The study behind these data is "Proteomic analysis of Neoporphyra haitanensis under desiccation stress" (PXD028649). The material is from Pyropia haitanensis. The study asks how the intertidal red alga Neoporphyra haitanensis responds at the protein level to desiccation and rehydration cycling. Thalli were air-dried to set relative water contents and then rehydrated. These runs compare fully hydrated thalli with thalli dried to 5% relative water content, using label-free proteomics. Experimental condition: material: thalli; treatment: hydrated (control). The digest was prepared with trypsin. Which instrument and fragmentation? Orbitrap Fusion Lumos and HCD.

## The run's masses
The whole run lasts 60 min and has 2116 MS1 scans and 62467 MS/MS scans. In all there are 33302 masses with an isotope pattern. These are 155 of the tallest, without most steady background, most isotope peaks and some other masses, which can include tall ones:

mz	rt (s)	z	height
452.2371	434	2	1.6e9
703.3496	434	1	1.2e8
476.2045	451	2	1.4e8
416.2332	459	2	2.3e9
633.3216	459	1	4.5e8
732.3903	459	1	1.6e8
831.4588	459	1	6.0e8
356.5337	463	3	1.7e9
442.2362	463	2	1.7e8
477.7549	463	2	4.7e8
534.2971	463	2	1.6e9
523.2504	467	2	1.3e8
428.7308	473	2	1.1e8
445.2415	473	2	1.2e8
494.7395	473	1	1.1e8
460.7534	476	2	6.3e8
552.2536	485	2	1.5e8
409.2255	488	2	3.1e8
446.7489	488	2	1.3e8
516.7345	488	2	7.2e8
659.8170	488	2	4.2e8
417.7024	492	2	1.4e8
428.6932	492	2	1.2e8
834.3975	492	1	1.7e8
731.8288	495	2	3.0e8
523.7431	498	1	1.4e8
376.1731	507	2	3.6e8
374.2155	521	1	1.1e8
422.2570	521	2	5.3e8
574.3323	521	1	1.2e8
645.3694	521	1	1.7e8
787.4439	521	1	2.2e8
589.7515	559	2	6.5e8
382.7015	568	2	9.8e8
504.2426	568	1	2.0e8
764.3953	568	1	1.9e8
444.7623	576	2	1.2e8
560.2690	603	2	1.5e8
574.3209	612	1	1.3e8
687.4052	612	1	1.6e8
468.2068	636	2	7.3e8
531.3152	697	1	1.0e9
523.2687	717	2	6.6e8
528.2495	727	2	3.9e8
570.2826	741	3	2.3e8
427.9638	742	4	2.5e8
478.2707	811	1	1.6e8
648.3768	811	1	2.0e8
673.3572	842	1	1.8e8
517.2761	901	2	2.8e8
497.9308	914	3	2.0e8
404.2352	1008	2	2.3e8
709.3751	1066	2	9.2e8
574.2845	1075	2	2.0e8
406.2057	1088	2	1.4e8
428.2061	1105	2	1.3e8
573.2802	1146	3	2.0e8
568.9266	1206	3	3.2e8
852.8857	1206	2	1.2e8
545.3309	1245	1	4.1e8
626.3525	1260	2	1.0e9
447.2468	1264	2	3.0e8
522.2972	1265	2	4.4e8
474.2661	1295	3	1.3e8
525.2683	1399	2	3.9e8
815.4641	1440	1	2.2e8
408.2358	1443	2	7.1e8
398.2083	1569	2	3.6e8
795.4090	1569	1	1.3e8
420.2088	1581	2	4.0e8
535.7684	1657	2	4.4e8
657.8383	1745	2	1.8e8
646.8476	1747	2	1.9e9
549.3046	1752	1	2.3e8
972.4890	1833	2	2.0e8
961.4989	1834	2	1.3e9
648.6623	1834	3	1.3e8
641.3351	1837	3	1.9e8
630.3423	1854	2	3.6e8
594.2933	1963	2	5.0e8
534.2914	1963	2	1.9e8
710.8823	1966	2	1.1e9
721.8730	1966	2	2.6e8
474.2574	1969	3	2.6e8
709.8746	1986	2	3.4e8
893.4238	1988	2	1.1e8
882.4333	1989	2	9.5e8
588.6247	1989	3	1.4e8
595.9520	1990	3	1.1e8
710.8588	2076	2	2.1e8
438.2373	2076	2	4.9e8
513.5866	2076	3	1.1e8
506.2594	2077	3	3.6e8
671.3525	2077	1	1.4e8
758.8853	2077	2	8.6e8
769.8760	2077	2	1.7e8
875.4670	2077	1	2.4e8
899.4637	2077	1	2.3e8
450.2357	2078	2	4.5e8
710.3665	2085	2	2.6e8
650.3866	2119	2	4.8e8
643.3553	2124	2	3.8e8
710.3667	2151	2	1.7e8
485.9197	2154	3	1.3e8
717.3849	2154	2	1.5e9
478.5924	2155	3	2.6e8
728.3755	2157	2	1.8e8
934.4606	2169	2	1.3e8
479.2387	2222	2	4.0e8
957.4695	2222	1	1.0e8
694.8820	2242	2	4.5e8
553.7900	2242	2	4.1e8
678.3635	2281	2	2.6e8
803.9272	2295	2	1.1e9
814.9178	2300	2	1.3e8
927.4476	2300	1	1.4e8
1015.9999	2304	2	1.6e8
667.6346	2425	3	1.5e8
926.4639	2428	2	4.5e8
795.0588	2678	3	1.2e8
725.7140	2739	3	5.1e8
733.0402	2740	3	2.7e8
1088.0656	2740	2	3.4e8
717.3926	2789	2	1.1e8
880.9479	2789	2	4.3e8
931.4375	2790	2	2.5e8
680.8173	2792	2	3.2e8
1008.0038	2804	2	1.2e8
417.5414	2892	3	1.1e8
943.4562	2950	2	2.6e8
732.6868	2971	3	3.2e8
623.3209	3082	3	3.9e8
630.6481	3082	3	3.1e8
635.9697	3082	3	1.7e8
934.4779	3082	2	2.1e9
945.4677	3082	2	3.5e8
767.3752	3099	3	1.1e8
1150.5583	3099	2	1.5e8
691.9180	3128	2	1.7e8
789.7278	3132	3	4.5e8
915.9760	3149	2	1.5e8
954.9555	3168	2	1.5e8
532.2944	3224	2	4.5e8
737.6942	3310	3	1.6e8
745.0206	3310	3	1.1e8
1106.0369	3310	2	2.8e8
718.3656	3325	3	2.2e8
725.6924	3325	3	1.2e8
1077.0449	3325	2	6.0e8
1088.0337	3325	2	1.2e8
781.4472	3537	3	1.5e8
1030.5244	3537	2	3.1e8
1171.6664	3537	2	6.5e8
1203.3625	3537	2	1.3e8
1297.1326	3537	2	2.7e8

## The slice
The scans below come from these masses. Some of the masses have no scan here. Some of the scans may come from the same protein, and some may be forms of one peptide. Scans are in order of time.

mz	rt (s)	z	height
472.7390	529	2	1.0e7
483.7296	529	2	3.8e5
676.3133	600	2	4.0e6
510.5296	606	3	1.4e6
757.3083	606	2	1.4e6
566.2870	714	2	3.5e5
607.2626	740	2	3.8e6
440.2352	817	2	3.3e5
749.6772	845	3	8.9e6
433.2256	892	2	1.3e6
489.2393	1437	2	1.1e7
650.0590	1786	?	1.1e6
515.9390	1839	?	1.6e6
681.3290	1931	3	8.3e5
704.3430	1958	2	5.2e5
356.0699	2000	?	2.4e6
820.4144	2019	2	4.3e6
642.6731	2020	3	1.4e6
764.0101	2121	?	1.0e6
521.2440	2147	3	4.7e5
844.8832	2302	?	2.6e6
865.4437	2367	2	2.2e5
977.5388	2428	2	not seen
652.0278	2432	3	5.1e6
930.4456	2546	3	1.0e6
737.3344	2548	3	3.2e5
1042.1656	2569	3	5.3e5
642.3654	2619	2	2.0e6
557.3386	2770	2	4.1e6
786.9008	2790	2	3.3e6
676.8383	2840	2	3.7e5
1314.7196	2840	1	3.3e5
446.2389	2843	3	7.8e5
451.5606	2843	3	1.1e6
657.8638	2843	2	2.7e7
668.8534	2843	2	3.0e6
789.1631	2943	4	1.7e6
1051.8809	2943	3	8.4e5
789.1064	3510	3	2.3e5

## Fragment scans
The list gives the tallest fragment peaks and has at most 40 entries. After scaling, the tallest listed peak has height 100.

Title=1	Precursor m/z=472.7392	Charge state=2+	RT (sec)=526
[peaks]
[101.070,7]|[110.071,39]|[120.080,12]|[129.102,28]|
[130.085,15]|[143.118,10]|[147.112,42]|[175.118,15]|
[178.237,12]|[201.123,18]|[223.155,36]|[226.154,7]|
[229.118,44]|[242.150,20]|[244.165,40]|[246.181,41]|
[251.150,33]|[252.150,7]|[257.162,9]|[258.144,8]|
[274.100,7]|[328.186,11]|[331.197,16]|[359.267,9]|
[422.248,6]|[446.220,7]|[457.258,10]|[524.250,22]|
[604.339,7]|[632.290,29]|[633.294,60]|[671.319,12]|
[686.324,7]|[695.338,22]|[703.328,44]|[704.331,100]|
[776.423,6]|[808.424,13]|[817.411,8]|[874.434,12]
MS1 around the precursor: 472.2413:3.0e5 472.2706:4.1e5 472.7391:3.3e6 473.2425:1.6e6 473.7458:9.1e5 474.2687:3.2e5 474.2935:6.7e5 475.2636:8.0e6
Matches:
- AGIAGEDSPK | 0.99
Source protein: Uncharacterized protein (I4F81_008167, A0ACC3C7A1, Pyropia yezoensis)
Assigned peaks: {"703.328": "y7", "147.112": "y1", "244.165": "y2", "632.290": "y6", "129.102": "y1-H2O", "242.150": "b3", "331.197": "y3", "130.085": "y1-NH3", "101.070": "a2", "226.154": "y2-H2O", "446.220": "y4"}

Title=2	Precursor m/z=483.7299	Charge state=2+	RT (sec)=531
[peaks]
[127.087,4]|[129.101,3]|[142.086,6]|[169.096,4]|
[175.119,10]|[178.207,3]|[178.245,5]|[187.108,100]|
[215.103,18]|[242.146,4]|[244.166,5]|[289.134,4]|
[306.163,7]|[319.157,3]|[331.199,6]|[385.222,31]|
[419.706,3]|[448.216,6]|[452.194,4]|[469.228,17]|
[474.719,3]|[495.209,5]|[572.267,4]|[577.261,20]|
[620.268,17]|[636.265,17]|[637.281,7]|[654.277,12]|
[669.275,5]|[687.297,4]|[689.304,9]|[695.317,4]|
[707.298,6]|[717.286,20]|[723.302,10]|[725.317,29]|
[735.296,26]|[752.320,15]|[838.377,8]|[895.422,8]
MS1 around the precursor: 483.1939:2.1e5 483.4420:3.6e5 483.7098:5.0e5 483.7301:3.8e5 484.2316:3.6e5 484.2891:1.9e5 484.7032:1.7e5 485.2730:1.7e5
Compared with scan 1, the neutral mass is about 21.98 Da heavier. Shared peaks include scan 1's y2 and y3. Moved by the same mass: scan 1's y6 to 654.277, y7 to 725.317.
Matches:
- AGIAGEDSPK and a sodium ion in place of a proton (+21.982 Da), position not fixed by the fragments | 0.90
Source protein: Uncharacterized protein (I4F81_008167, A0ACC3C7A1, Pyropia yezoensis)
Assigned peaks: {"725.317": "y7", "636.265": "b7", "654.277": "y6", "723.302": "b8", "895.422": "y9", "448.216": "y9 2+", "707.298": "y7-H2O", "331.199": "y3", "244.166": "y2", "419.706": "y8 2+", "474.719": "p-H2O 2+"}

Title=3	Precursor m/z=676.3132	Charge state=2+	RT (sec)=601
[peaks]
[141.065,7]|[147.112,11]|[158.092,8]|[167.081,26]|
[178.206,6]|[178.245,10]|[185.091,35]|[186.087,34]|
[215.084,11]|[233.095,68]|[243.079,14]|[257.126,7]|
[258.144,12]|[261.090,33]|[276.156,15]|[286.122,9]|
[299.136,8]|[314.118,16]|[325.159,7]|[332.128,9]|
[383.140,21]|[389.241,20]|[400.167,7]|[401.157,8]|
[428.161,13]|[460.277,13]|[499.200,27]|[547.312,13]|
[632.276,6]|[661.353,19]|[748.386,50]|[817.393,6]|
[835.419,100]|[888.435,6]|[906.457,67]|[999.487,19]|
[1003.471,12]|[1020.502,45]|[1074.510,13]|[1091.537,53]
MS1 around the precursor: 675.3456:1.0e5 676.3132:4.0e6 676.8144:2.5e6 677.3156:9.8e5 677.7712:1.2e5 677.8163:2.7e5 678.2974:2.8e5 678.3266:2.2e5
Matches:
- EMANASSNSALEK | 0.99
Source protein: Uncharacterized protein (I4F81_008167, A0ACC3C7A1, Pyropia yezoensis)
Assigned peaks: {"835.419": "y8", "233.095": "a2", "906.457": "y9", "1091.537": "y11", "748.386": "y7", "1020.502": "y10", "186.087": "internal AN", "261.090": "b2", "499.200": "b5-H2O", "389.241": "y3", "661.353": "y6", "314.118": "b3-H2O", "276.156": "y2", "243.079": "b2-H2O", "428.161": "b4-H2O", "1074.510": "y11-NH3", "460.277": "y4", "547.312": "y5", "258.144": "y2-H2O", "1003.471": "y10-NH3", "147.112": "y1", "332.128": "b3", "158.092": "internal AN-CO", "257.126": "internal ANA"}

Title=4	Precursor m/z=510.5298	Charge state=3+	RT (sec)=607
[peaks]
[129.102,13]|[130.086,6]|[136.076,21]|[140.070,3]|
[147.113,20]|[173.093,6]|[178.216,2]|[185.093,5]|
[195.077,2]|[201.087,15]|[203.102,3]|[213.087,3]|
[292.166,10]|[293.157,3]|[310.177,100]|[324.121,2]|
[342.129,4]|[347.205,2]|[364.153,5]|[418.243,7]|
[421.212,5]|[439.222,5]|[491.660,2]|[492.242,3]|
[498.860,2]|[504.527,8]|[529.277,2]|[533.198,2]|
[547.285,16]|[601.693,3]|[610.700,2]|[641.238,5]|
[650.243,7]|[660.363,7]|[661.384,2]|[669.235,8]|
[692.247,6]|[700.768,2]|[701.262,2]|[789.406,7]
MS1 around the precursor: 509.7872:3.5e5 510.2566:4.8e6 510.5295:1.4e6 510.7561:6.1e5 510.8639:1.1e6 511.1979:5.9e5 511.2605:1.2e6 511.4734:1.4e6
Matches:
- ETSENESANYGYK plus a calcium ion in place of two protons (+37.947 Da), site not determined | 0.40
- something else | 0.60
Source protein: Photosystem II protein D1 (psbA, Q1XDS5, Pyropia yezoensis), if the peptide is right
Assigned peaks: {"310.177": "y2", "136.076": "immonium Y", "147.113": "y1", "129.102": "y1-H2O", "292.166": "y2-H2O", "504.527": "p-H2O 3+", "650.243": "y11 2+", "130.086": "y1-NH3", "692.247": "y12-NH3 2+", "641.238": "y11-H2O 2+", "203.102": "a2", "213.087": "b2-H2O", "700.768": "y12 2+", "533.198": "y9-H2O 2+"}

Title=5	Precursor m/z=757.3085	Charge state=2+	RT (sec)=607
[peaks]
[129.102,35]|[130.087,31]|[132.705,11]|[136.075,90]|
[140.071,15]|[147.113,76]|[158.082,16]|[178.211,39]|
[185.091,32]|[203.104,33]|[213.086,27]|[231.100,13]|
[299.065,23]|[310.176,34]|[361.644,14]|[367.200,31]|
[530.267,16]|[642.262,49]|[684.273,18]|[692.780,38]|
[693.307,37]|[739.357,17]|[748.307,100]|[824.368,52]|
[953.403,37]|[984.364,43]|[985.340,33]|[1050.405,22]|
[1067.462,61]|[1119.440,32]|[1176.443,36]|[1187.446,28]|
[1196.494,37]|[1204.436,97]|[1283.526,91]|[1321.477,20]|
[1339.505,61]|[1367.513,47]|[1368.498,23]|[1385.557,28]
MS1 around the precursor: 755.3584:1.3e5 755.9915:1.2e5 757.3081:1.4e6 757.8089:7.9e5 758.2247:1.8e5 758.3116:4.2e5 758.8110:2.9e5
Matches:
- ETSENESANYGYK plus a sodium ion in place of a proton (+21.982 Da), site not determined | 0.90
Source protein: Photosystem II protein D1 (psbA, Q1XDS5, Pyropia yezoensis)
Assigned peaks: {"748.307": "p-H2O 2+", "1204.436": "b11", "1283.526": "y11", "136.075": "immonium Y", "147.113": "y1", "1067.462": "y9", "1339.505": "a12", "642.262": "y11 2+", "1367.513": "b12", "984.364": "b9", "692.780": "y12 2+", "953.403": "y8", "1196.494": "y10", "1176.443": "a11", "129.102": "y1-H2O", "310.176": "y2", "203.104": "a2", "367.200": "y3", "130.087": "y1-NH3", "213.086": "b2-H2O", "1050.405": "y9-NH3", "684.273": "y12-NH3 2+", "530.267": "y4", "231.100": "b2"}

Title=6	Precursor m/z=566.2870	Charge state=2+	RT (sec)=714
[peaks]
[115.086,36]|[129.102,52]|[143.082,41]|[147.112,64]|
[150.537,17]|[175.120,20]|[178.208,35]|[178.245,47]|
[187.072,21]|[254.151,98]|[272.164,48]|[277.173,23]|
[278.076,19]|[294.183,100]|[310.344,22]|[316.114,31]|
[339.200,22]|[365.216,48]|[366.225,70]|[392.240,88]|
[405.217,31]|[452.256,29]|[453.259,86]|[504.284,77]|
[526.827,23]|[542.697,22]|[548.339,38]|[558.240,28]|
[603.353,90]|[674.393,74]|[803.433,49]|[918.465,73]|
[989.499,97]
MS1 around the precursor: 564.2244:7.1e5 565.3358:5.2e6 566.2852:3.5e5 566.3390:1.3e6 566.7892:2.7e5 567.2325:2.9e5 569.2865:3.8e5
Matches:
- AAADEAVVTER | 0.99
Source protein: Uncharacterized protein (I4F81_000811, A0ACC3BKC5, Pyropia yezoensis)
Assigned peaks: {"989.499": "y9", "603.353": "y5", "504.284": "y4", "674.393": "y6", "918.465": "y8", "803.433": "y7", "143.082": "b2", "115.086": "a2", "405.217": "y3", "175.120": "y1"}

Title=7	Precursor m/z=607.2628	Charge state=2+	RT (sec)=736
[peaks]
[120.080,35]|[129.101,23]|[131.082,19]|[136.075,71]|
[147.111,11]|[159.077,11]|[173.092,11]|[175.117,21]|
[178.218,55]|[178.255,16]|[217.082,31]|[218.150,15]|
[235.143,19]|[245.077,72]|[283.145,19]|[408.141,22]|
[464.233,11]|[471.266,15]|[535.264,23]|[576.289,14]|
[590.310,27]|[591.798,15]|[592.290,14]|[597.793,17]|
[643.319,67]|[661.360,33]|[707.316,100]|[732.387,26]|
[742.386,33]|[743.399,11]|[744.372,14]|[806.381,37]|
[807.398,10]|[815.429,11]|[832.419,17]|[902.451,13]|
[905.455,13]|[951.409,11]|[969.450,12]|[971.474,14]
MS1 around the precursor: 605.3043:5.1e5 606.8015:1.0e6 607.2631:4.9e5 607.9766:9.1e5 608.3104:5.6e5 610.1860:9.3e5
Matches:
- DEYVGDAAM(ox)AR | 0.99
Source protein: Uncharacterized protein (I4F81_008167, A0ACC3C7A1, Pyropia yezoensis)
Assigned peaks: {"707.316": "y7", "245.077": "b2", "136.075": "immonium Y", "643.319": "y7-CH4SO", "806.381": "y8", "742.386": "y8-CH4SO", "217.082": "a2", "535.264": "y5", "408.141": "b3", "175.117": "y1", "471.266": "y5-CH4SO", "969.450": "y9", "464.233": "y4"}

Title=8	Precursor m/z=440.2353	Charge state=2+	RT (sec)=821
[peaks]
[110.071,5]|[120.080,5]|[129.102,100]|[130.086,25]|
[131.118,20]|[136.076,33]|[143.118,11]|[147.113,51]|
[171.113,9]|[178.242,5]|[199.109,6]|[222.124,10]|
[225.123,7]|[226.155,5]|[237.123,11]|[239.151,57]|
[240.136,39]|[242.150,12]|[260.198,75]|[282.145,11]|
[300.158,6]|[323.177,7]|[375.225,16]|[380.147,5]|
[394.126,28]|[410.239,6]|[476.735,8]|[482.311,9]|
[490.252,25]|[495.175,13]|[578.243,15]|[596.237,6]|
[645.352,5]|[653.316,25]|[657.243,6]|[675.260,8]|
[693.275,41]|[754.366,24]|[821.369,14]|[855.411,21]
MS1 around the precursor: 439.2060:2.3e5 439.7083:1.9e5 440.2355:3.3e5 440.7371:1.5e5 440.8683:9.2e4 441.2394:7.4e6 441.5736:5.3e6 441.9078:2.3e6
Matches:
- GIM(ox)IGTGSK | 0.90
Source protein: Uncharacterized protein (I4F81_008167, A0ACC3C7A1, Pyropia yezoensis)
Assigned peaks: {"129.102": "y1-H2O", "147.113": "y1", "130.086": "y1-NH3", "143.118": "a2", "171.113": "b2", "225.123": "y5 2+", "645.352": "y7-CH4SO"}

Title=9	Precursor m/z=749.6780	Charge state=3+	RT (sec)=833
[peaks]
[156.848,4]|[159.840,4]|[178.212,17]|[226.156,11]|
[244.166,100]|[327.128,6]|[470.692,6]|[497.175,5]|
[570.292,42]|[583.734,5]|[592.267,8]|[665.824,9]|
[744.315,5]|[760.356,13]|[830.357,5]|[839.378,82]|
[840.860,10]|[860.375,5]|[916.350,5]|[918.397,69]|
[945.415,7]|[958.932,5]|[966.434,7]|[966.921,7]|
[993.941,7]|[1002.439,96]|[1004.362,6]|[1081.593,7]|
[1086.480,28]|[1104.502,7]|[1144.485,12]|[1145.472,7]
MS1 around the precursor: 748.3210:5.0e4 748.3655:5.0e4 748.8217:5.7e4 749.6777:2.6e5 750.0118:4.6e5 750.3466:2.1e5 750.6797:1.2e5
Matches: no confident match

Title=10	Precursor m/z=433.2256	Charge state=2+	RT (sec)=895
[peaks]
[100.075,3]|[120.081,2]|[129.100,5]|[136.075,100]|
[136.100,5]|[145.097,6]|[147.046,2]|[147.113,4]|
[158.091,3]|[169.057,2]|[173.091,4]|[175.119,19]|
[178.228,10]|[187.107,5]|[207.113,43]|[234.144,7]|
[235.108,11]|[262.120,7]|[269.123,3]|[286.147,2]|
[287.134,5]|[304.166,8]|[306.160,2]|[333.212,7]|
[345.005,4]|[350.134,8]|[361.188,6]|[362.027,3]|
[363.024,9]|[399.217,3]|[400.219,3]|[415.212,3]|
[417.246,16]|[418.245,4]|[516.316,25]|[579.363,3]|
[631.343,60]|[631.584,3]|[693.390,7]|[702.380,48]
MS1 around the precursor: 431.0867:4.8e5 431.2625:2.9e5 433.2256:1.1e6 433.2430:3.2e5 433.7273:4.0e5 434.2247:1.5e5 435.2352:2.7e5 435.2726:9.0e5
Matches:
- YADVIER | 0.99
Source protein: Uncharacterized protein (I4F81_008171, A0ACC3C641, Pyropia yezoensis)
Assigned peaks: {"136.075": "immonium Y", "631.343": "y5", "702.380": "y6", "207.113": "a2", "516.316": "y4", "175.119": "y1", "417.246": "y3", "235.108": "b2", "350.134": "b3", "304.166": "y2", "287.134": "y2-NH3", "400.219": "y3-NH3", "158.091": "y1-NH3", "286.147": "y2-H2O"}

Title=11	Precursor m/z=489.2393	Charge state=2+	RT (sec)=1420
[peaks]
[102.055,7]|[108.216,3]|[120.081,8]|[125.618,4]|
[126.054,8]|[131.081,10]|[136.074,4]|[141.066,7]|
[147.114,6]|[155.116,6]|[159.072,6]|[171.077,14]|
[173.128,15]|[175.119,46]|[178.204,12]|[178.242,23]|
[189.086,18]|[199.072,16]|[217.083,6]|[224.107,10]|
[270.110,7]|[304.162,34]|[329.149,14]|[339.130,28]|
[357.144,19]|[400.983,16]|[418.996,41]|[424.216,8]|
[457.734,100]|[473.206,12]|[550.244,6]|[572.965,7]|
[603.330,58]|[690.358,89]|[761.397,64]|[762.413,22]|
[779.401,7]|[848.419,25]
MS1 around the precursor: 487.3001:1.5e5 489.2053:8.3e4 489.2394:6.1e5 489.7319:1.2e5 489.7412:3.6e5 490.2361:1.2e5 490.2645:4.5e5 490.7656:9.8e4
Matches:
- ESASLWER | 0.99
Source protein: Photosystem II protein D1 (psbA, Q1XDS5, Pyropia yezoensis)
Assigned peaks: {"690.358": "y5", "761.397": "y6", "603.330": "y4", "175.119": "y1", "304.162": "y2", "848.419": "y7", "357.144": "b4-H2O", "189.086": "a2", "199.072": "b2-H2O", "102.055": "a1", "270.110": "b3-H2O", "217.083": "b2"}

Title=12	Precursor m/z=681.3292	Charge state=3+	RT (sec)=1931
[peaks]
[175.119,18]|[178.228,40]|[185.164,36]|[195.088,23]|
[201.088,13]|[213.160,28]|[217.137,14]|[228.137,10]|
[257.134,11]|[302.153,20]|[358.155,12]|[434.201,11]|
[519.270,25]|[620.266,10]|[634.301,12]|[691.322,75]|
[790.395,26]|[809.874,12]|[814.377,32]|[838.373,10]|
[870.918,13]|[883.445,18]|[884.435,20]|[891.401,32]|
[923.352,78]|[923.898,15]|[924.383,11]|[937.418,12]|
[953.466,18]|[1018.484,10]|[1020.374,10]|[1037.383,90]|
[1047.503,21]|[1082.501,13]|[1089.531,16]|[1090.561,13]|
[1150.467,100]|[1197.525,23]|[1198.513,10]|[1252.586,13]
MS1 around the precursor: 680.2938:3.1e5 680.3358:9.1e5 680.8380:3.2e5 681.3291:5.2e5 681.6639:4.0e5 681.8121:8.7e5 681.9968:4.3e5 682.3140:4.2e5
Matches:
- GIMIGTGSKDEYVGDAAMAR | 0.99
Source protein: Uncharacterized protein (I4F81_008167, A0ACC3C7A1, Pyropia yezoensis)
Assigned peaks: {"691.322": "y7", "814.377": "y16 2+", "790.395": "y8", "519.270": "y5", "1197.525": "y11", "302.153": "b3", "175.119": "y1", "953.466": "y9", "1089.531": "b11", "1252.586": "b12", "870.918": "y17 2+", "1082.501": "y10", "634.301": "y6"}

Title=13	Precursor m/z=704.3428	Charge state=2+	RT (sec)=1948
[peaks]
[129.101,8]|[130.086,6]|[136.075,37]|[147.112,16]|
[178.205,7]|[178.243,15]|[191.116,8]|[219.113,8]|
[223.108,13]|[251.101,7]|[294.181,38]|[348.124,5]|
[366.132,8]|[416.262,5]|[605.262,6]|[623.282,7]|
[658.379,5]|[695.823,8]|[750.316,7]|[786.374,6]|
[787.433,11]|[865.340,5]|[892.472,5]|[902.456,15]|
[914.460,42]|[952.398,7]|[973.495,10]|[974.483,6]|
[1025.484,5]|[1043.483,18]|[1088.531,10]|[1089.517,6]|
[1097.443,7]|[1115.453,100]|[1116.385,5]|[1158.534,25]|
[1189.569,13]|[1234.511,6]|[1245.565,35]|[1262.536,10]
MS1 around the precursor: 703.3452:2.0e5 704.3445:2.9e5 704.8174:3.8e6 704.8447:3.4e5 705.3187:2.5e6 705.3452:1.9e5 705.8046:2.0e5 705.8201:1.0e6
Matches:
- FATDADEELAAVR | 0.99
Source protein: Uncharacterized protein (I4F81_002100, A0ACC3BP46, Pyropia yezoensis)
Assigned peaks: {"902.456": "y8", "1189.569": "y11", "787.433": "y7", "973.495": "y9", "1088.531": "y10", "219.113": "b2", "191.116": "a2", "695.823": "p-NH3 2+", "416.262": "y4"}

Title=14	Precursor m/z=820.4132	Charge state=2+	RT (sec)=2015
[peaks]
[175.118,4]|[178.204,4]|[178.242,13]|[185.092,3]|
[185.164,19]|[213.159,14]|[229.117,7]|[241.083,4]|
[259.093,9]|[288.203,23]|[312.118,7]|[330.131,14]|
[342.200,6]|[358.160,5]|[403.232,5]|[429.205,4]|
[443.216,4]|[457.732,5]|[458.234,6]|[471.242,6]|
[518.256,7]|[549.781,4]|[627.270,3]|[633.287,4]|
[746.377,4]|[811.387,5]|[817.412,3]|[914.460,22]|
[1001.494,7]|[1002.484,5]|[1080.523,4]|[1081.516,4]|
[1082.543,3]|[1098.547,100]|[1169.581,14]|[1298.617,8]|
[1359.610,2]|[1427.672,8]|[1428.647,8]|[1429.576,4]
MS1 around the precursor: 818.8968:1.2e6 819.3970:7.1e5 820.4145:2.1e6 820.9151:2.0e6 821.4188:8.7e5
Matches:
- LVEEAPSPALDN(deam)DLR | 0.99
Source protein: Uncharacterized protein (I4F81_004904, A0ACC3BWR3, Pyropia yezoensis)
Assigned peaks: {"1098.547": "y10", "288.203": "y2", "914.460": "y8", "185.164": "a2", "1169.581": "y11", "330.131": "internal EEA", "213.159": "b2", "259.093": "internal EE", "1427.672": "y13", "1298.617": "y12", "312.118": "internal EEA-H2O", "1001.494": "y9", "229.117": "internal VE", "518.256": "y4", "471.242": "b4", "342.200": "b3", "458.234": "y8 2+ M+1", "457.732": "y8 2+", "403.232": "y3", "358.160": "internal VEE", "175.118": "y1", "746.377": "y6", "1081.516": "y10-NH3", "1080.523": "y10-H2O", "633.287": "y5", "241.083": "internal EE-H2O", "549.781": "y10 2+", "817.412": "y7", "185.092": "internal PS"}

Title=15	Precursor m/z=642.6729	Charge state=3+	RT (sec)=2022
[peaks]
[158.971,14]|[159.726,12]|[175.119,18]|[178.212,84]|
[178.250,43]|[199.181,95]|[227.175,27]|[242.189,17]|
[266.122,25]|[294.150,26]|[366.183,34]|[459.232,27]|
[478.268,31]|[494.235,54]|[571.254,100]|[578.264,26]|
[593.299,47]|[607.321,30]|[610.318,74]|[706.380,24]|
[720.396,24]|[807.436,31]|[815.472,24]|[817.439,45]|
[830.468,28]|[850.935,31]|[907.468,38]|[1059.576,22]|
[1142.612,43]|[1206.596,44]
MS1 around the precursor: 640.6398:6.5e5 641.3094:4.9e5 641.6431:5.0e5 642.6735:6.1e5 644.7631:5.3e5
Matches:
- IIDIHQPSSQTIDALM(ox)K | 0.90
Source protein: Small ribosomal subunit protein uS10c (rps10, M9PR69, Pyropia haitanensis)
Assigned peaks: {"199.181": "a2", "494.235": "internal DIHQ", "593.299": "y5", "1206.596": "y11", "478.268": "y4", "807.436": "y7", "227.175": "b2", "294.150": "y2", "706.380": "y6", "720.396": "b6"}

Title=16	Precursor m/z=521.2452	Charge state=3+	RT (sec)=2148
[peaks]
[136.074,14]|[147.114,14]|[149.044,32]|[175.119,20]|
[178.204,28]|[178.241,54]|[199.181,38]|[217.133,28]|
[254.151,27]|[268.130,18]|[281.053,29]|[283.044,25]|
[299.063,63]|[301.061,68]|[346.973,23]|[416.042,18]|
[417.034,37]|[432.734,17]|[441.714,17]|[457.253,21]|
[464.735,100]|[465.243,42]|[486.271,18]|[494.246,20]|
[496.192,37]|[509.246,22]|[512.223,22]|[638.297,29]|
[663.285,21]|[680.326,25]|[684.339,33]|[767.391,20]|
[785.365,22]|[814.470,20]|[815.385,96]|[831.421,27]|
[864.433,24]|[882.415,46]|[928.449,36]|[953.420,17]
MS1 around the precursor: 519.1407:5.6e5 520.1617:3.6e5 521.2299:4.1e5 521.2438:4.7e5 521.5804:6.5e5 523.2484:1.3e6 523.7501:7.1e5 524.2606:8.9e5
Matches:
- WDGHLAPFENGYR | 0.99
Source protein: Uncharacterized protein (I4F81_004904, A0ACC3BWR3, Pyropia yezoensis)
Assigned peaks: {"882.415": "y7", "496.192": "b4", "638.297": "y5", "680.326": "b6", "785.365": "y6", "509.246": "y4", "175.119": "y1", "441.714": "y7 2+", "136.074": "immonium Y"}

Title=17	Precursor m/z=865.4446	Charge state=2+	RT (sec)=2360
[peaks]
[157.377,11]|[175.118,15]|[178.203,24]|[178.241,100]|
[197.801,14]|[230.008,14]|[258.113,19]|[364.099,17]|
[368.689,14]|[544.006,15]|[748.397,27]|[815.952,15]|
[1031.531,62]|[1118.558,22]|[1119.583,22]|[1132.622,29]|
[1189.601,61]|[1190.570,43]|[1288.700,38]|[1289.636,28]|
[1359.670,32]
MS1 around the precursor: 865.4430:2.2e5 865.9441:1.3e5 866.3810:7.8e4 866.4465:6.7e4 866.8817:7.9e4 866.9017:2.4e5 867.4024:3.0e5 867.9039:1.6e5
Matches:
- ADALAVASPADAEPLYR | 0.90
Source protein: Uncharacterized protein (I4F81_011646, A0ACC3CGU7, Pyropia yezoensis)
Assigned peaks: {"1031.531": "y9", "1189.601": "y11", "1359.670": "y13", "748.397": "y6", "1118.558": "y10", "258.113": "b3", "175.118": "y1"}

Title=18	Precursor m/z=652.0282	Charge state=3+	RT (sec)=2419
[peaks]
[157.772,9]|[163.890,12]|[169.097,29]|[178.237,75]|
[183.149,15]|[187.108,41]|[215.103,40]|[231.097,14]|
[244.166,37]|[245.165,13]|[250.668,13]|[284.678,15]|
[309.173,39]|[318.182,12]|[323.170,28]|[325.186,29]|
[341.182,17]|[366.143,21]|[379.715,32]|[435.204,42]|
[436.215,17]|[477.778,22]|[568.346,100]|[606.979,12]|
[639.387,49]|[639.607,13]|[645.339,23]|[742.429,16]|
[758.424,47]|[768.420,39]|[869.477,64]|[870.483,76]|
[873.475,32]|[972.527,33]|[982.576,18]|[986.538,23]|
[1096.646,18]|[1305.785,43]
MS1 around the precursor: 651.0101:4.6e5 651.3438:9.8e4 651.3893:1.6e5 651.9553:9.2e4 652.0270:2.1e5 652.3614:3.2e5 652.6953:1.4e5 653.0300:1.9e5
Matches:
- VDPAEHPILLTEAPLNPK | 0.90
Source protein: Uncharacterized protein (I4F81_008167, A0ACC3C7A1, Pyropia yezoensis)
Assigned peaks: {"568.346": "y5", "870.483": "y16 2+", "869.477": "y8", "639.387": "y6", "1305.785": "y12", "435.204": "internal PAEH", "187.108": "a2", "215.103": "b2", "768.420": "y7", "244.166": "y2", "972.527": "b9", "169.097": "internal PA", "325.186": "internal PLN", "645.339": "internal PAEHPI", "982.576": "y9", "341.182": "y3-NH3", "284.678": "y5 2+", "231.097": "internal TE"}

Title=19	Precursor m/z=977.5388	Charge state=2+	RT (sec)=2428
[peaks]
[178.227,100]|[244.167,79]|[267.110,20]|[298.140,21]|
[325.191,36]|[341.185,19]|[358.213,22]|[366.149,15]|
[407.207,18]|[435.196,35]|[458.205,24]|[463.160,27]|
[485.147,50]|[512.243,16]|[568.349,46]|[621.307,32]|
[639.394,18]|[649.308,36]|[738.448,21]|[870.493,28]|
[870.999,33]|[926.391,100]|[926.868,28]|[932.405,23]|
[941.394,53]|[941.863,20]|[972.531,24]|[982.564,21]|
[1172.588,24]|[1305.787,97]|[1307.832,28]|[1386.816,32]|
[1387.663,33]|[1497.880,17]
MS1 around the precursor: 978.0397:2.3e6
Same neutral mass as scan 18, in a different charge state and at about the same time. The peaks in common include scan 18's b9, y2, y5, y6, y9, y12 and y16 2+.
Matches:
- VDPAEHPILLTEAPLNPK | 0.90
Source protein: Uncharacterized protein (I4F81_008167, A0ACC3C7A1, Pyropia yezoensis)
Assigned peaks: {"1305.787": "y12", "244.167": "y2", "568.349": "y5", "649.308": "b6", "325.191": "internal PLN", "870.999": "y16 2+ M+1", "621.307": "a6", "870.493": "y16 2+", "972.531": "b9", "358.213": "y3", "298.140": "internal PAE", "982.564": "y9", "341.185": "y3-NH3", "639.394": "y6", "512.243": "b5"}

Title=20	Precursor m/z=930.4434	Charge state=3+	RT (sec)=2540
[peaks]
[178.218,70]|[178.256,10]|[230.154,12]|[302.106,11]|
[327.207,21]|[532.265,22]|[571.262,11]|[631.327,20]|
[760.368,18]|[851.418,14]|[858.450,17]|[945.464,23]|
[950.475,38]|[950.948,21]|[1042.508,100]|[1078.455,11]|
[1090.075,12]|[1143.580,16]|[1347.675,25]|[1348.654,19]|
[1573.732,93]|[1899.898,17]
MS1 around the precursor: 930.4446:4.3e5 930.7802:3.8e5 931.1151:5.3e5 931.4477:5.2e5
Matches:
- VGEDFENVPTKPEGFTPNAEVWNGR | 0.90
Source protein: Uncharacterized protein (I4F81_003058, A0ACC3BRY4, Pyropia yezoensis)
Assigned peaks: {"1042.508": "y9", "1573.732": "y14", "950.475": "y17 2+", "945.464": "y8", "532.265": "y4", "631.327": "y5", "760.368": "y6", "1899.898": "y17", "851.418": "y15 2+"}

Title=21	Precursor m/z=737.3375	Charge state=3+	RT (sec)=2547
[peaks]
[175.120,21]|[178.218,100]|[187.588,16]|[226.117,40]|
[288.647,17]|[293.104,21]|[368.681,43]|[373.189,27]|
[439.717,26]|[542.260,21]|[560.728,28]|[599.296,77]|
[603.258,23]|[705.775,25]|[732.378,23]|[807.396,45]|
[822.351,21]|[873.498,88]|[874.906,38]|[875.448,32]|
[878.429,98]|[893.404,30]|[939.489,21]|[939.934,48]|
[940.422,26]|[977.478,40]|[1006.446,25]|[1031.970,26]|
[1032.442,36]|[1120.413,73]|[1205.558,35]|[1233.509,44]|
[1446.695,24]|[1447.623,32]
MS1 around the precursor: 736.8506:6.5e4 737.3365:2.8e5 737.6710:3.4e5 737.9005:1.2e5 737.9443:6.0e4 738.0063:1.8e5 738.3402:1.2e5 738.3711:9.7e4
Matches:
- FGQEEETYNIVAAHGYFGR with a sodium ion in place of a proton (+21.982 Da); the site is not settled | 0.90
Source protein: Photosystem II protein D1 (psbA, Q1XDS5, Pyropia yezoensis)
Assigned peaks: {"878.429": "y8", "599.296": "y5", "1120.413": "b9", "807.396": "y7", "1233.509": "b10", "368.681": "y6 2+", "874.906": "y15 2+", "1031.970": "y18 2+", "439.717": "y8 2+", "175.120": "y1"}

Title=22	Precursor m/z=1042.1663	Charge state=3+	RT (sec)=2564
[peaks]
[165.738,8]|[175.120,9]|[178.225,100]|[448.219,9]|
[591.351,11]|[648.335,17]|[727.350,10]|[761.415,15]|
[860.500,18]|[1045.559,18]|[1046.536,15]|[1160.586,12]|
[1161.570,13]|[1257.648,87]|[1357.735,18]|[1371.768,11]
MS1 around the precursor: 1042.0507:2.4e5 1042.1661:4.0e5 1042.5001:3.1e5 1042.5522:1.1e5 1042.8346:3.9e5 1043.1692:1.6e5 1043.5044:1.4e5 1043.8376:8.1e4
Matches:
- EMANASSNSALEKEYELPDGQVITVGSER | 0.90
Source protein: Uncharacterized protein (I4F81_008167, A0ACC3C7A1, Pyropia yezoensis)
Assigned peaks: {"1257.648": "y12", "860.500": "y8", "1045.559": "y10", "648.335": "y6", "761.415": "y7", "1160.586": "y11", "448.219": "y4", "175.120": "y1"}

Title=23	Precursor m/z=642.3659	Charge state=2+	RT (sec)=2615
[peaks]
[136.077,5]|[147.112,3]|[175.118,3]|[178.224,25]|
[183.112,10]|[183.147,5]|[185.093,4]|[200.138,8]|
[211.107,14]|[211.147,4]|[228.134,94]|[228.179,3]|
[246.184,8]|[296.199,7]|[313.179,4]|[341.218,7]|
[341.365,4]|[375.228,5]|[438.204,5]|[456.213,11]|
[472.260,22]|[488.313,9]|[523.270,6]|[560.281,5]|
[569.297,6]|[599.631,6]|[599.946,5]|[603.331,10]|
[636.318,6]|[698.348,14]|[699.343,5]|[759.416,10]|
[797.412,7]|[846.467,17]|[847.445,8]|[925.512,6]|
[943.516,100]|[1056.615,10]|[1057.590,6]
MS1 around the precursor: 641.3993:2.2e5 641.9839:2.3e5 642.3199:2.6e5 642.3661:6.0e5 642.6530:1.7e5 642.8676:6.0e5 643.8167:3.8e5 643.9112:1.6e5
Matches:
- LNLPSGVDIEVK | 0.99
Source protein: Small ribosomal subunit protein uS10c (rps10, M9PR69, Pyropia haitanensis)
Assigned peaks: {"943.516": "y9", "228.134": "b2", "472.260": "y9 2+", "846.467": "y8", "211.107": "b2-NH3", "456.213": "internal PSGVD", "759.416": "y7", "603.331": "y5", "488.313": "y4", "200.138": "a2", "246.184": "y2", "341.218": "b3", "569.297": "internal PSGVDI", "925.512": "y9-H2O", "375.228": "y3", "185.093": "internal PS", "211.147": "internal LP", "147.112": "y1"}

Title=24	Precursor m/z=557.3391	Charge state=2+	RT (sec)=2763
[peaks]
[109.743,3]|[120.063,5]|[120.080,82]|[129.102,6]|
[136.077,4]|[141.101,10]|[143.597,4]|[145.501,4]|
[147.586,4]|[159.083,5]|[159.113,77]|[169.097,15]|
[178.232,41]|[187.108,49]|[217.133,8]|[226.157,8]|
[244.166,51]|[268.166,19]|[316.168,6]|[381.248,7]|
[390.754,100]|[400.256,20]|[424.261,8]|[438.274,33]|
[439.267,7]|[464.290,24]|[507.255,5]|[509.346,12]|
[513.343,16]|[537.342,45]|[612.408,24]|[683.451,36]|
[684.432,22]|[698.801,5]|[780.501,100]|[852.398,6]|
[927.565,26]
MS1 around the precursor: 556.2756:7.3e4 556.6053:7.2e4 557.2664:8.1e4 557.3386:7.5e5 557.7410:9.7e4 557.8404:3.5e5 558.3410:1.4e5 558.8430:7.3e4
Matches:
- SVFPAVIGVPK | 0.99
Source protein: Uncharacterized protein (I4F81_008167, A0ACC3C7A1, Pyropia yezoensis)
Assigned peaks: {"390.754": "y8 2+", "780.501": "y8", "120.080": "immonium F", "159.113": "a2", "244.166": "y2", "187.108": "b2", "537.342": "internal PAVIGV", "683.451": "y7", "438.274": "internal PAVIG", "927.565": "y9", "612.408": "y6", "464.290": "y9 2+", "400.256": "y4", "268.166": "internal PAV", "513.343": "y5", "169.097": "b2-H2O", "226.157": "y2-H2O", "381.248": "internal PAVI", "129.102": "y1-H2O", "316.168": "b3-H2O"}

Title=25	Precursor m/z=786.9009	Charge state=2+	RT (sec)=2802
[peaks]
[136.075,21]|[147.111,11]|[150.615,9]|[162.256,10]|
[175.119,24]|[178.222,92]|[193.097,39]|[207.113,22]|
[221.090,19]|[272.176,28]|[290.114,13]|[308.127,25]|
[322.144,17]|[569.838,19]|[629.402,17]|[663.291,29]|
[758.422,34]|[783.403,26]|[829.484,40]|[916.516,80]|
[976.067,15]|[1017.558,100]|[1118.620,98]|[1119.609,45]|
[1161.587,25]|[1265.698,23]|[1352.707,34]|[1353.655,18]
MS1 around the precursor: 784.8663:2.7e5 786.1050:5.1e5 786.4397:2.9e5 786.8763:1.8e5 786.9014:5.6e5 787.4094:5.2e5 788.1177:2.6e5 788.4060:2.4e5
Matches:
- GYSFTTSAELEIVR | 0.99
Source protein: Uncharacterized protein (I4F81_008167, A0ACC3C7A1, Pyropia yezoensis)
Assigned peaks: {"1017.558": "y9", "1118.620": "y10", "916.516": "y8", "829.484": "y7", "193.097": "a2", "1352.707": "y12", "308.127": "b3", "175.119": "y1", "1265.698": "y11", "136.075": "immonium Y", "221.090": "b2", "629.402": "y5", "290.114": "b3-H2O"}

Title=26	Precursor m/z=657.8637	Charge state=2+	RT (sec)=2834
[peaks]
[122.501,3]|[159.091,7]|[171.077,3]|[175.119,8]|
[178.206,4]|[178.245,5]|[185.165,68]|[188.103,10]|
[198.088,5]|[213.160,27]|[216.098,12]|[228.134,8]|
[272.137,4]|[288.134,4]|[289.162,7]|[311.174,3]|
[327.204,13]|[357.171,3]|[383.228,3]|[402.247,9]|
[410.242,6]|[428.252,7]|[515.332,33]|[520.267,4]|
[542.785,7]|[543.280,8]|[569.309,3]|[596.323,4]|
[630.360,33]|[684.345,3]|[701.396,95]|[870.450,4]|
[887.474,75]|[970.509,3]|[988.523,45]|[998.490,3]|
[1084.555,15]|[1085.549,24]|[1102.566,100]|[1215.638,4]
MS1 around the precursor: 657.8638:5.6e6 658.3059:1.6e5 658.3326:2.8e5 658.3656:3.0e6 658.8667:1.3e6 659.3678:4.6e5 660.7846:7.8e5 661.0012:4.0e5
Matches:
- VINTWADIINR | 0.99
Source protein: Photosystem II protein D1 (psbA, Q1XDS5, Pyropia yezoensis)
Assigned peaks: {"1102.566": "y9", "701.396": "y6", "887.474": "y7", "185.165": "a2", "988.523": "y8", "515.332": "y4", "630.360": "y5", "213.160": "b2", "1085.549": "y9-NH3", "1084.555": "y9-H2O", "327.204": "b3", "216.098": "internal NT", "188.103": "internal NT-CO", "402.247": "y3", "175.119": "y1", "228.134": "internal IN", "159.091": "immonium W", "428.252": "b4", "542.785": "y9-H2O 2+", "289.162": "y2", "410.242": "b4-H2O", "198.088": "internal NT-H2O", "272.137": "y2-NH3", "288.134": "internal TW", "870.450": "y7-NH3", "596.323": "b5-H2O", "970.509": "y8-H2O"}

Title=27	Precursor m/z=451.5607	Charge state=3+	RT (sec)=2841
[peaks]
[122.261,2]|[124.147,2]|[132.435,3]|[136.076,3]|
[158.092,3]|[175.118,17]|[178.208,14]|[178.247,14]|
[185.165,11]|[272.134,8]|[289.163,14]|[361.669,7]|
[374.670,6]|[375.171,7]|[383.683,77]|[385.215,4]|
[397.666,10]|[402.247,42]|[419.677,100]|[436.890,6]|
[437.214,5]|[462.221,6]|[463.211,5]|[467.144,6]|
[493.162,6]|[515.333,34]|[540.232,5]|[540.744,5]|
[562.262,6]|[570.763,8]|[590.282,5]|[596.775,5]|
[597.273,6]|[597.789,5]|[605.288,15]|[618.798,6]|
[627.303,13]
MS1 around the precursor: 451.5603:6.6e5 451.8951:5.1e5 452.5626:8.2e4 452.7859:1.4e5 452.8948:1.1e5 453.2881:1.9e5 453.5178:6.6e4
Relative to scan 26, the neutral mass is about 37.95 Da heavier. The peaks in common include that scan's y1, y2, y3 and y4.
Matches:
- VINTWADIINR + a calcium ion in place of two protons (+37.947 Da) (site open) | 0.90
Source protein: Photosystem II protein D1 (psbA, Q1XDS5, Pyropia yezoensis)
Assigned peaks: {"402.247": "y3", "515.333": "y4", "175.118": "y1", "289.163": "y2", "627.303": "y10 2+", "185.165": "a2", "272.134": "y2-NH3", "570.763": "y9 2+", "618.798": "y10-NH3 2+", "463.211": "y7 2+", "385.215": "y3-NH3", "158.092": "y1-NH3"}

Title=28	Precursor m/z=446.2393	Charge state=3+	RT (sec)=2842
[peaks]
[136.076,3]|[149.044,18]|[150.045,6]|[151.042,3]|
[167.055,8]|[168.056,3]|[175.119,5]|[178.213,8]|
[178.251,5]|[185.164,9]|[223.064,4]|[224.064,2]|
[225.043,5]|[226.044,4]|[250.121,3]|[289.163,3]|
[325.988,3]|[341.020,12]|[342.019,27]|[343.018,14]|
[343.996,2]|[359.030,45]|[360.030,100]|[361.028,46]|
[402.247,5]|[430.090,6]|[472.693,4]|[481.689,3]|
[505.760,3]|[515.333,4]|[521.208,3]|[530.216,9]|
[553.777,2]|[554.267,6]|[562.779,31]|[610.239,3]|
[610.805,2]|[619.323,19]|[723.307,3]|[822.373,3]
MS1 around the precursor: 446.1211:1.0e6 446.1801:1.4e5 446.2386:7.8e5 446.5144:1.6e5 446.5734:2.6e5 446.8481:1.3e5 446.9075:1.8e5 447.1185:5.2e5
Relative to scan 26, this peptide measures about 21.98 Da heavier. Recurring here: scan 26's y1, y2, y3 and y4.
Matches:
- VINTWADIINR with a sodium ion in place of a proton (+21.982 Da); the site is not settled | 0.90
Source protein: Photosystem II protein D1 (psbA, Q1XDS5, Pyropia yezoensis)
Assigned peaks: {"562.779": "y9 2+", "619.323": "y10 2+", "185.164": "a2", "554.267": "y9-NH3 2+", "175.119": "y1", "402.247": "y3", "515.333": "y4", "289.163": "y2", "505.760": "y8 2+", "822.373": "b7", "610.805": "y10-NH3 2+", "553.777": "y9-H2O 2+"}

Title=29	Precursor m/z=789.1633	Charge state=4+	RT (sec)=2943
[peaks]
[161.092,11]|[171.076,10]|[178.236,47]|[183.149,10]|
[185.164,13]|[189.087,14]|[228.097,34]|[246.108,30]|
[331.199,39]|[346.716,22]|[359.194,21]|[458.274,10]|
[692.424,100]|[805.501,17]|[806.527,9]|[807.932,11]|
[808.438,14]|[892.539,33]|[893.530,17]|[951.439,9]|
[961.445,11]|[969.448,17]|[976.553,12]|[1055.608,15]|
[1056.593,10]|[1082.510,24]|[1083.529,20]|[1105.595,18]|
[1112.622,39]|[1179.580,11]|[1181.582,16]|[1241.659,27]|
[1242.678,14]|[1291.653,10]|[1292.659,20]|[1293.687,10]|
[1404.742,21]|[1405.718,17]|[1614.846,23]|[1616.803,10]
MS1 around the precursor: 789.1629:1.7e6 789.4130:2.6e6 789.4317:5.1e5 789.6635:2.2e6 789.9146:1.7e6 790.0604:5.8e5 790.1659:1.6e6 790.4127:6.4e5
Matches:
- TSGIVLDSGDGVTHTVPIYEGYSLPHAVLR | 0.90
Source protein: Uncharacterized protein (I4F81_008167, A0ACC3C7A1, Pyropia yezoensis)
Assigned peaks: {"692.424": "y6", "331.199": "a4", "1112.622": "y10", "228.097": "b3-H2O", "892.539": "y8", "246.108": "b3", "1241.659": "y11", "1614.846": "y14", "346.716": "y6 2+", "359.194": "b4", "1404.742": "y12", "1083.529": "b12-H2O", "805.501": "y7", "1055.608": "y9", "189.087": "b2", "808.438": "y14 2+ M+1", "161.092": "a2", "807.932": "y14 2+", "171.076": "b2-H2O"}

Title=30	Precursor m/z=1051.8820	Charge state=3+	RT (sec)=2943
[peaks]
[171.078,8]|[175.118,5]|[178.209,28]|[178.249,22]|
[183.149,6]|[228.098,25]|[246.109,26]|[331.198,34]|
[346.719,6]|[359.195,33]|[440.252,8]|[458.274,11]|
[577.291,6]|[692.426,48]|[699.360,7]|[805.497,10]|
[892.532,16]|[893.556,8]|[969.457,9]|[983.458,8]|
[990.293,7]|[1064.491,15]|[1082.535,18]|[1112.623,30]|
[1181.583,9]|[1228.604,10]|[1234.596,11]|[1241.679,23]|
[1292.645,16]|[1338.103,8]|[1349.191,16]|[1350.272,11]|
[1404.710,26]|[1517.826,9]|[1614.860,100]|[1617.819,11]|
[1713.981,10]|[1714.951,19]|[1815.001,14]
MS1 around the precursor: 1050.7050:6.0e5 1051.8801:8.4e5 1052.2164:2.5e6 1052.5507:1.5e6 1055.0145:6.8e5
Same neutral mass as scan 29, at another charge and at about the same time. Shared peaks include scan 29's b4, y6, y6 2+, y7, y8, y10, y11 and y14.
Matches:
- TSGIVLDSGDGVTHTVPIYEGYSLPHAVLR | 0.90
Source protein: Uncharacterized protein (I4F81_008167, A0ACC3C7A1, Pyropia yezoensis)
Assigned peaks: {"1614.860": "y14", "692.426": "y6", "331.198": "a4", "359.195": "b4", "1112.623": "y10", "1404.710": "y12", "246.109": "b3", "228.098": "b3-H2O", "1241.679": "y11", "892.532": "y8", "1815.001": "y16", "805.497": "y7", "1517.826": "y13", "440.252": "b5-H2O", "171.078": "b2-H2O", "346.719": "y6 2+", "175.118": "y1"}

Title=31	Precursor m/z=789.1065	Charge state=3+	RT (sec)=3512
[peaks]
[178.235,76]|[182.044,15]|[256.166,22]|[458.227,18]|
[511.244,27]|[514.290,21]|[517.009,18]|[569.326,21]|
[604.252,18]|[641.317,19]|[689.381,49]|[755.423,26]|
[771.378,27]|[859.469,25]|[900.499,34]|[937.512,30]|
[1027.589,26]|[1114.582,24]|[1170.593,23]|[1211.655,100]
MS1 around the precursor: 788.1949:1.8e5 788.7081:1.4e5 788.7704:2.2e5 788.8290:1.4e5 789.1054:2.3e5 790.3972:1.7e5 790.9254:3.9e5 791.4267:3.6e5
Matches:
- IAALEAADVTVVPSPAGIGAAMLAR isolated at M+1 | 0.90
Source protein: Uncharacterized protein (I4F81_007711, A0ACC3C613, Pyropia yezoensis)
Assigned peaks: {"1211.655": "y13", "689.381": "y7", "937.512": "b10-H2O", "1027.589": "y11", "859.469": "y9", "1114.582": "y12", "256.166": "b3", "569.326": "b6", "514.290": "y11 2+"}

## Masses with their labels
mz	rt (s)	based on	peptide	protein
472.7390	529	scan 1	AGIAGEDSPK	Uncharacterized protein (A0ACC3C7A1)
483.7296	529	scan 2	AGIAGEDSPK, carrying a sodium ion in place of a proton (+21.982 Da) at an undetermined site	Uncharacterized protein (A0ACC3C7A1)
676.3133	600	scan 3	EMANASSNSALEK	Uncharacterized protein (A0ACC3C7A1)
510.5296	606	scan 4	ETSENESANYGYK, carrying a calcium ion in place of two protons (+37.947 Da) at an undetermined site (only a guess)	psbA, if the peptide is right
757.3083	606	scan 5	ETSENESANYGYK and a sodium ion in place of a proton (+21.982 Da), position not fixed by the fragments	psbA
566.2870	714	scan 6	AAADEAVVTER	Uncharacterized protein (A0ACC3BKC5)
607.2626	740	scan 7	DEYVGDAAM(ox)AR	Uncharacterized protein (A0ACC3C7A1)
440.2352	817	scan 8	GIM(ox)IGTGSK	Uncharacterized protein (A0ACC3C7A1)
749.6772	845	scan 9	unknown	-
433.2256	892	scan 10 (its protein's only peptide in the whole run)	YADVIER	Uncharacterized protein (A0ACC3C641) (rests on one peptide)
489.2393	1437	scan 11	ESASLWER	psbA
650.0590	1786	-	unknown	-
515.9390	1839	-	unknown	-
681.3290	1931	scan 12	GIMIGTGSKDEYVGDAAMAR	Uncharacterized protein (A0ACC3C7A1)
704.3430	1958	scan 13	FATDADEELAAVR	Uncharacterized protein (A0ACC3BP46)
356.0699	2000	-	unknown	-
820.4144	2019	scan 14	LVEEAPSPALDN(deam)DLR	Uncharacterized protein (A0ACC3BWR3)
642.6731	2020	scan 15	IIDIHQPSSQTIDALM(ox)K	rps10
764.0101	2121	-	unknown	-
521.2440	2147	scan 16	WDGHLAPFENGYR	Uncharacterized protein (A0ACC3BWR3)
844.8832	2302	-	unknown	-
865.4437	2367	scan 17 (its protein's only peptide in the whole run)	ADALAVASPADAEPLYR	Uncharacterized protein (A0ACC3CGU7) (rests on one peptide)
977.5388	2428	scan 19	VDPAEHPILLTEAPLNPK	Uncharacterized protein (A0ACC3C7A1)
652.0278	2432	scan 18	VDPAEHPILLTEAPLNPK	Uncharacterized protein (A0ACC3C7A1)
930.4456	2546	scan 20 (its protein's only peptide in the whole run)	VGEDFENVPTKPEGFTPNAEVWNGR	Uncharacterized protein (A0ACC3BRY4) (rests on one peptide)
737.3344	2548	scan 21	FGQEEETYNIVAAHGYFGR, carrying a sodium ion in place of a proton (+21.982 Da) at an undetermined site	psbA
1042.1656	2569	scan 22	EMANASSNSALEKEYELPDGQVITVGSER	Uncharacterized protein (A0ACC3C7A1)
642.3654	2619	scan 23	LNLPSGVDIEVK	rps10
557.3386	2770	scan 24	SVFPAVIGVPK	Uncharacterized protein (A0ACC3C7A1)
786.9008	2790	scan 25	GYSFTTSAELEIVR	Uncharacterized protein (A0ACC3C7A1)
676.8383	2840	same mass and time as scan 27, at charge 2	VINTWADIINR and a calcium ion in place of two protons (+37.947 Da), position not fixed by the fragments	psbA
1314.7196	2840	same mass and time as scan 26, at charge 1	VINTWADIINR	psbA
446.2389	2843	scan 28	VINTWADIINR with a sodium ion in place of a proton (+21.982 Da); the site is not settled	psbA
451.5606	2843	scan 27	VINTWADIINR and a calcium ion in place of two protons (+37.947 Da), position not fixed by the fragments	psbA
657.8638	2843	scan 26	VINTWADIINR	psbA
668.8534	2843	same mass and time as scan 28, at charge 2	VINTWADIINR + a sodium ion in place of a proton (+21.982 Da) (site open)	psbA
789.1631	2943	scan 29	TSGIVLDSGDGVTHTVPIYEGYSLPHAVLR	Uncharacterized protein (A0ACC3C7A1)
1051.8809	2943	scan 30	TSGIVLDSGDGVTHTVPIYEGYSLPHAVLR	Uncharacterized protein (A0ACC3C7A1)
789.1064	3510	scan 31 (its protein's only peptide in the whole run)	IAALEAADVTVVPSPAGIGAAMLAR isolated at M+1	Uncharacterized protein (A0ACC3C613) (rests on one peptide)

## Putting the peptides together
- Scans 1, 2, 3, 7, 8, 12, 18, 19, 22, 24, 25, 29 and 30: 10 peptides of Uncharacterized protein (I4F81_008167, A0ACC3C7A1, Pyropia yezoensis). These scans cover residues 17-37, 40-59, 94-111, 146-175, 195-208 and 224-252 of its 373 residues.
- Scans 5, 11, 21, 26, 27 and 28: 4 peptides of Photosystem II protein D1 (psbA, Q1XDS5, Pyropia yezoensis). These scans cover residues 9-16, 226-257 and 313-323 of its 360 residues. Scan 4 may belong here too.
- Scans 14 and 16: 2 peptides of Uncharacterized protein (I4F81_004904, A0ACC3BWR3, Pyropia yezoensis). These scans cover residues 349-363 and 480-492 of its 577 residues.
- Scans 15 and 23: 2 peptides of Small ribosomal subunit protein uS10c (rps10, M9PR69, Pyropia haitanensis). These scans cover residues 76-104 of its 105 residues.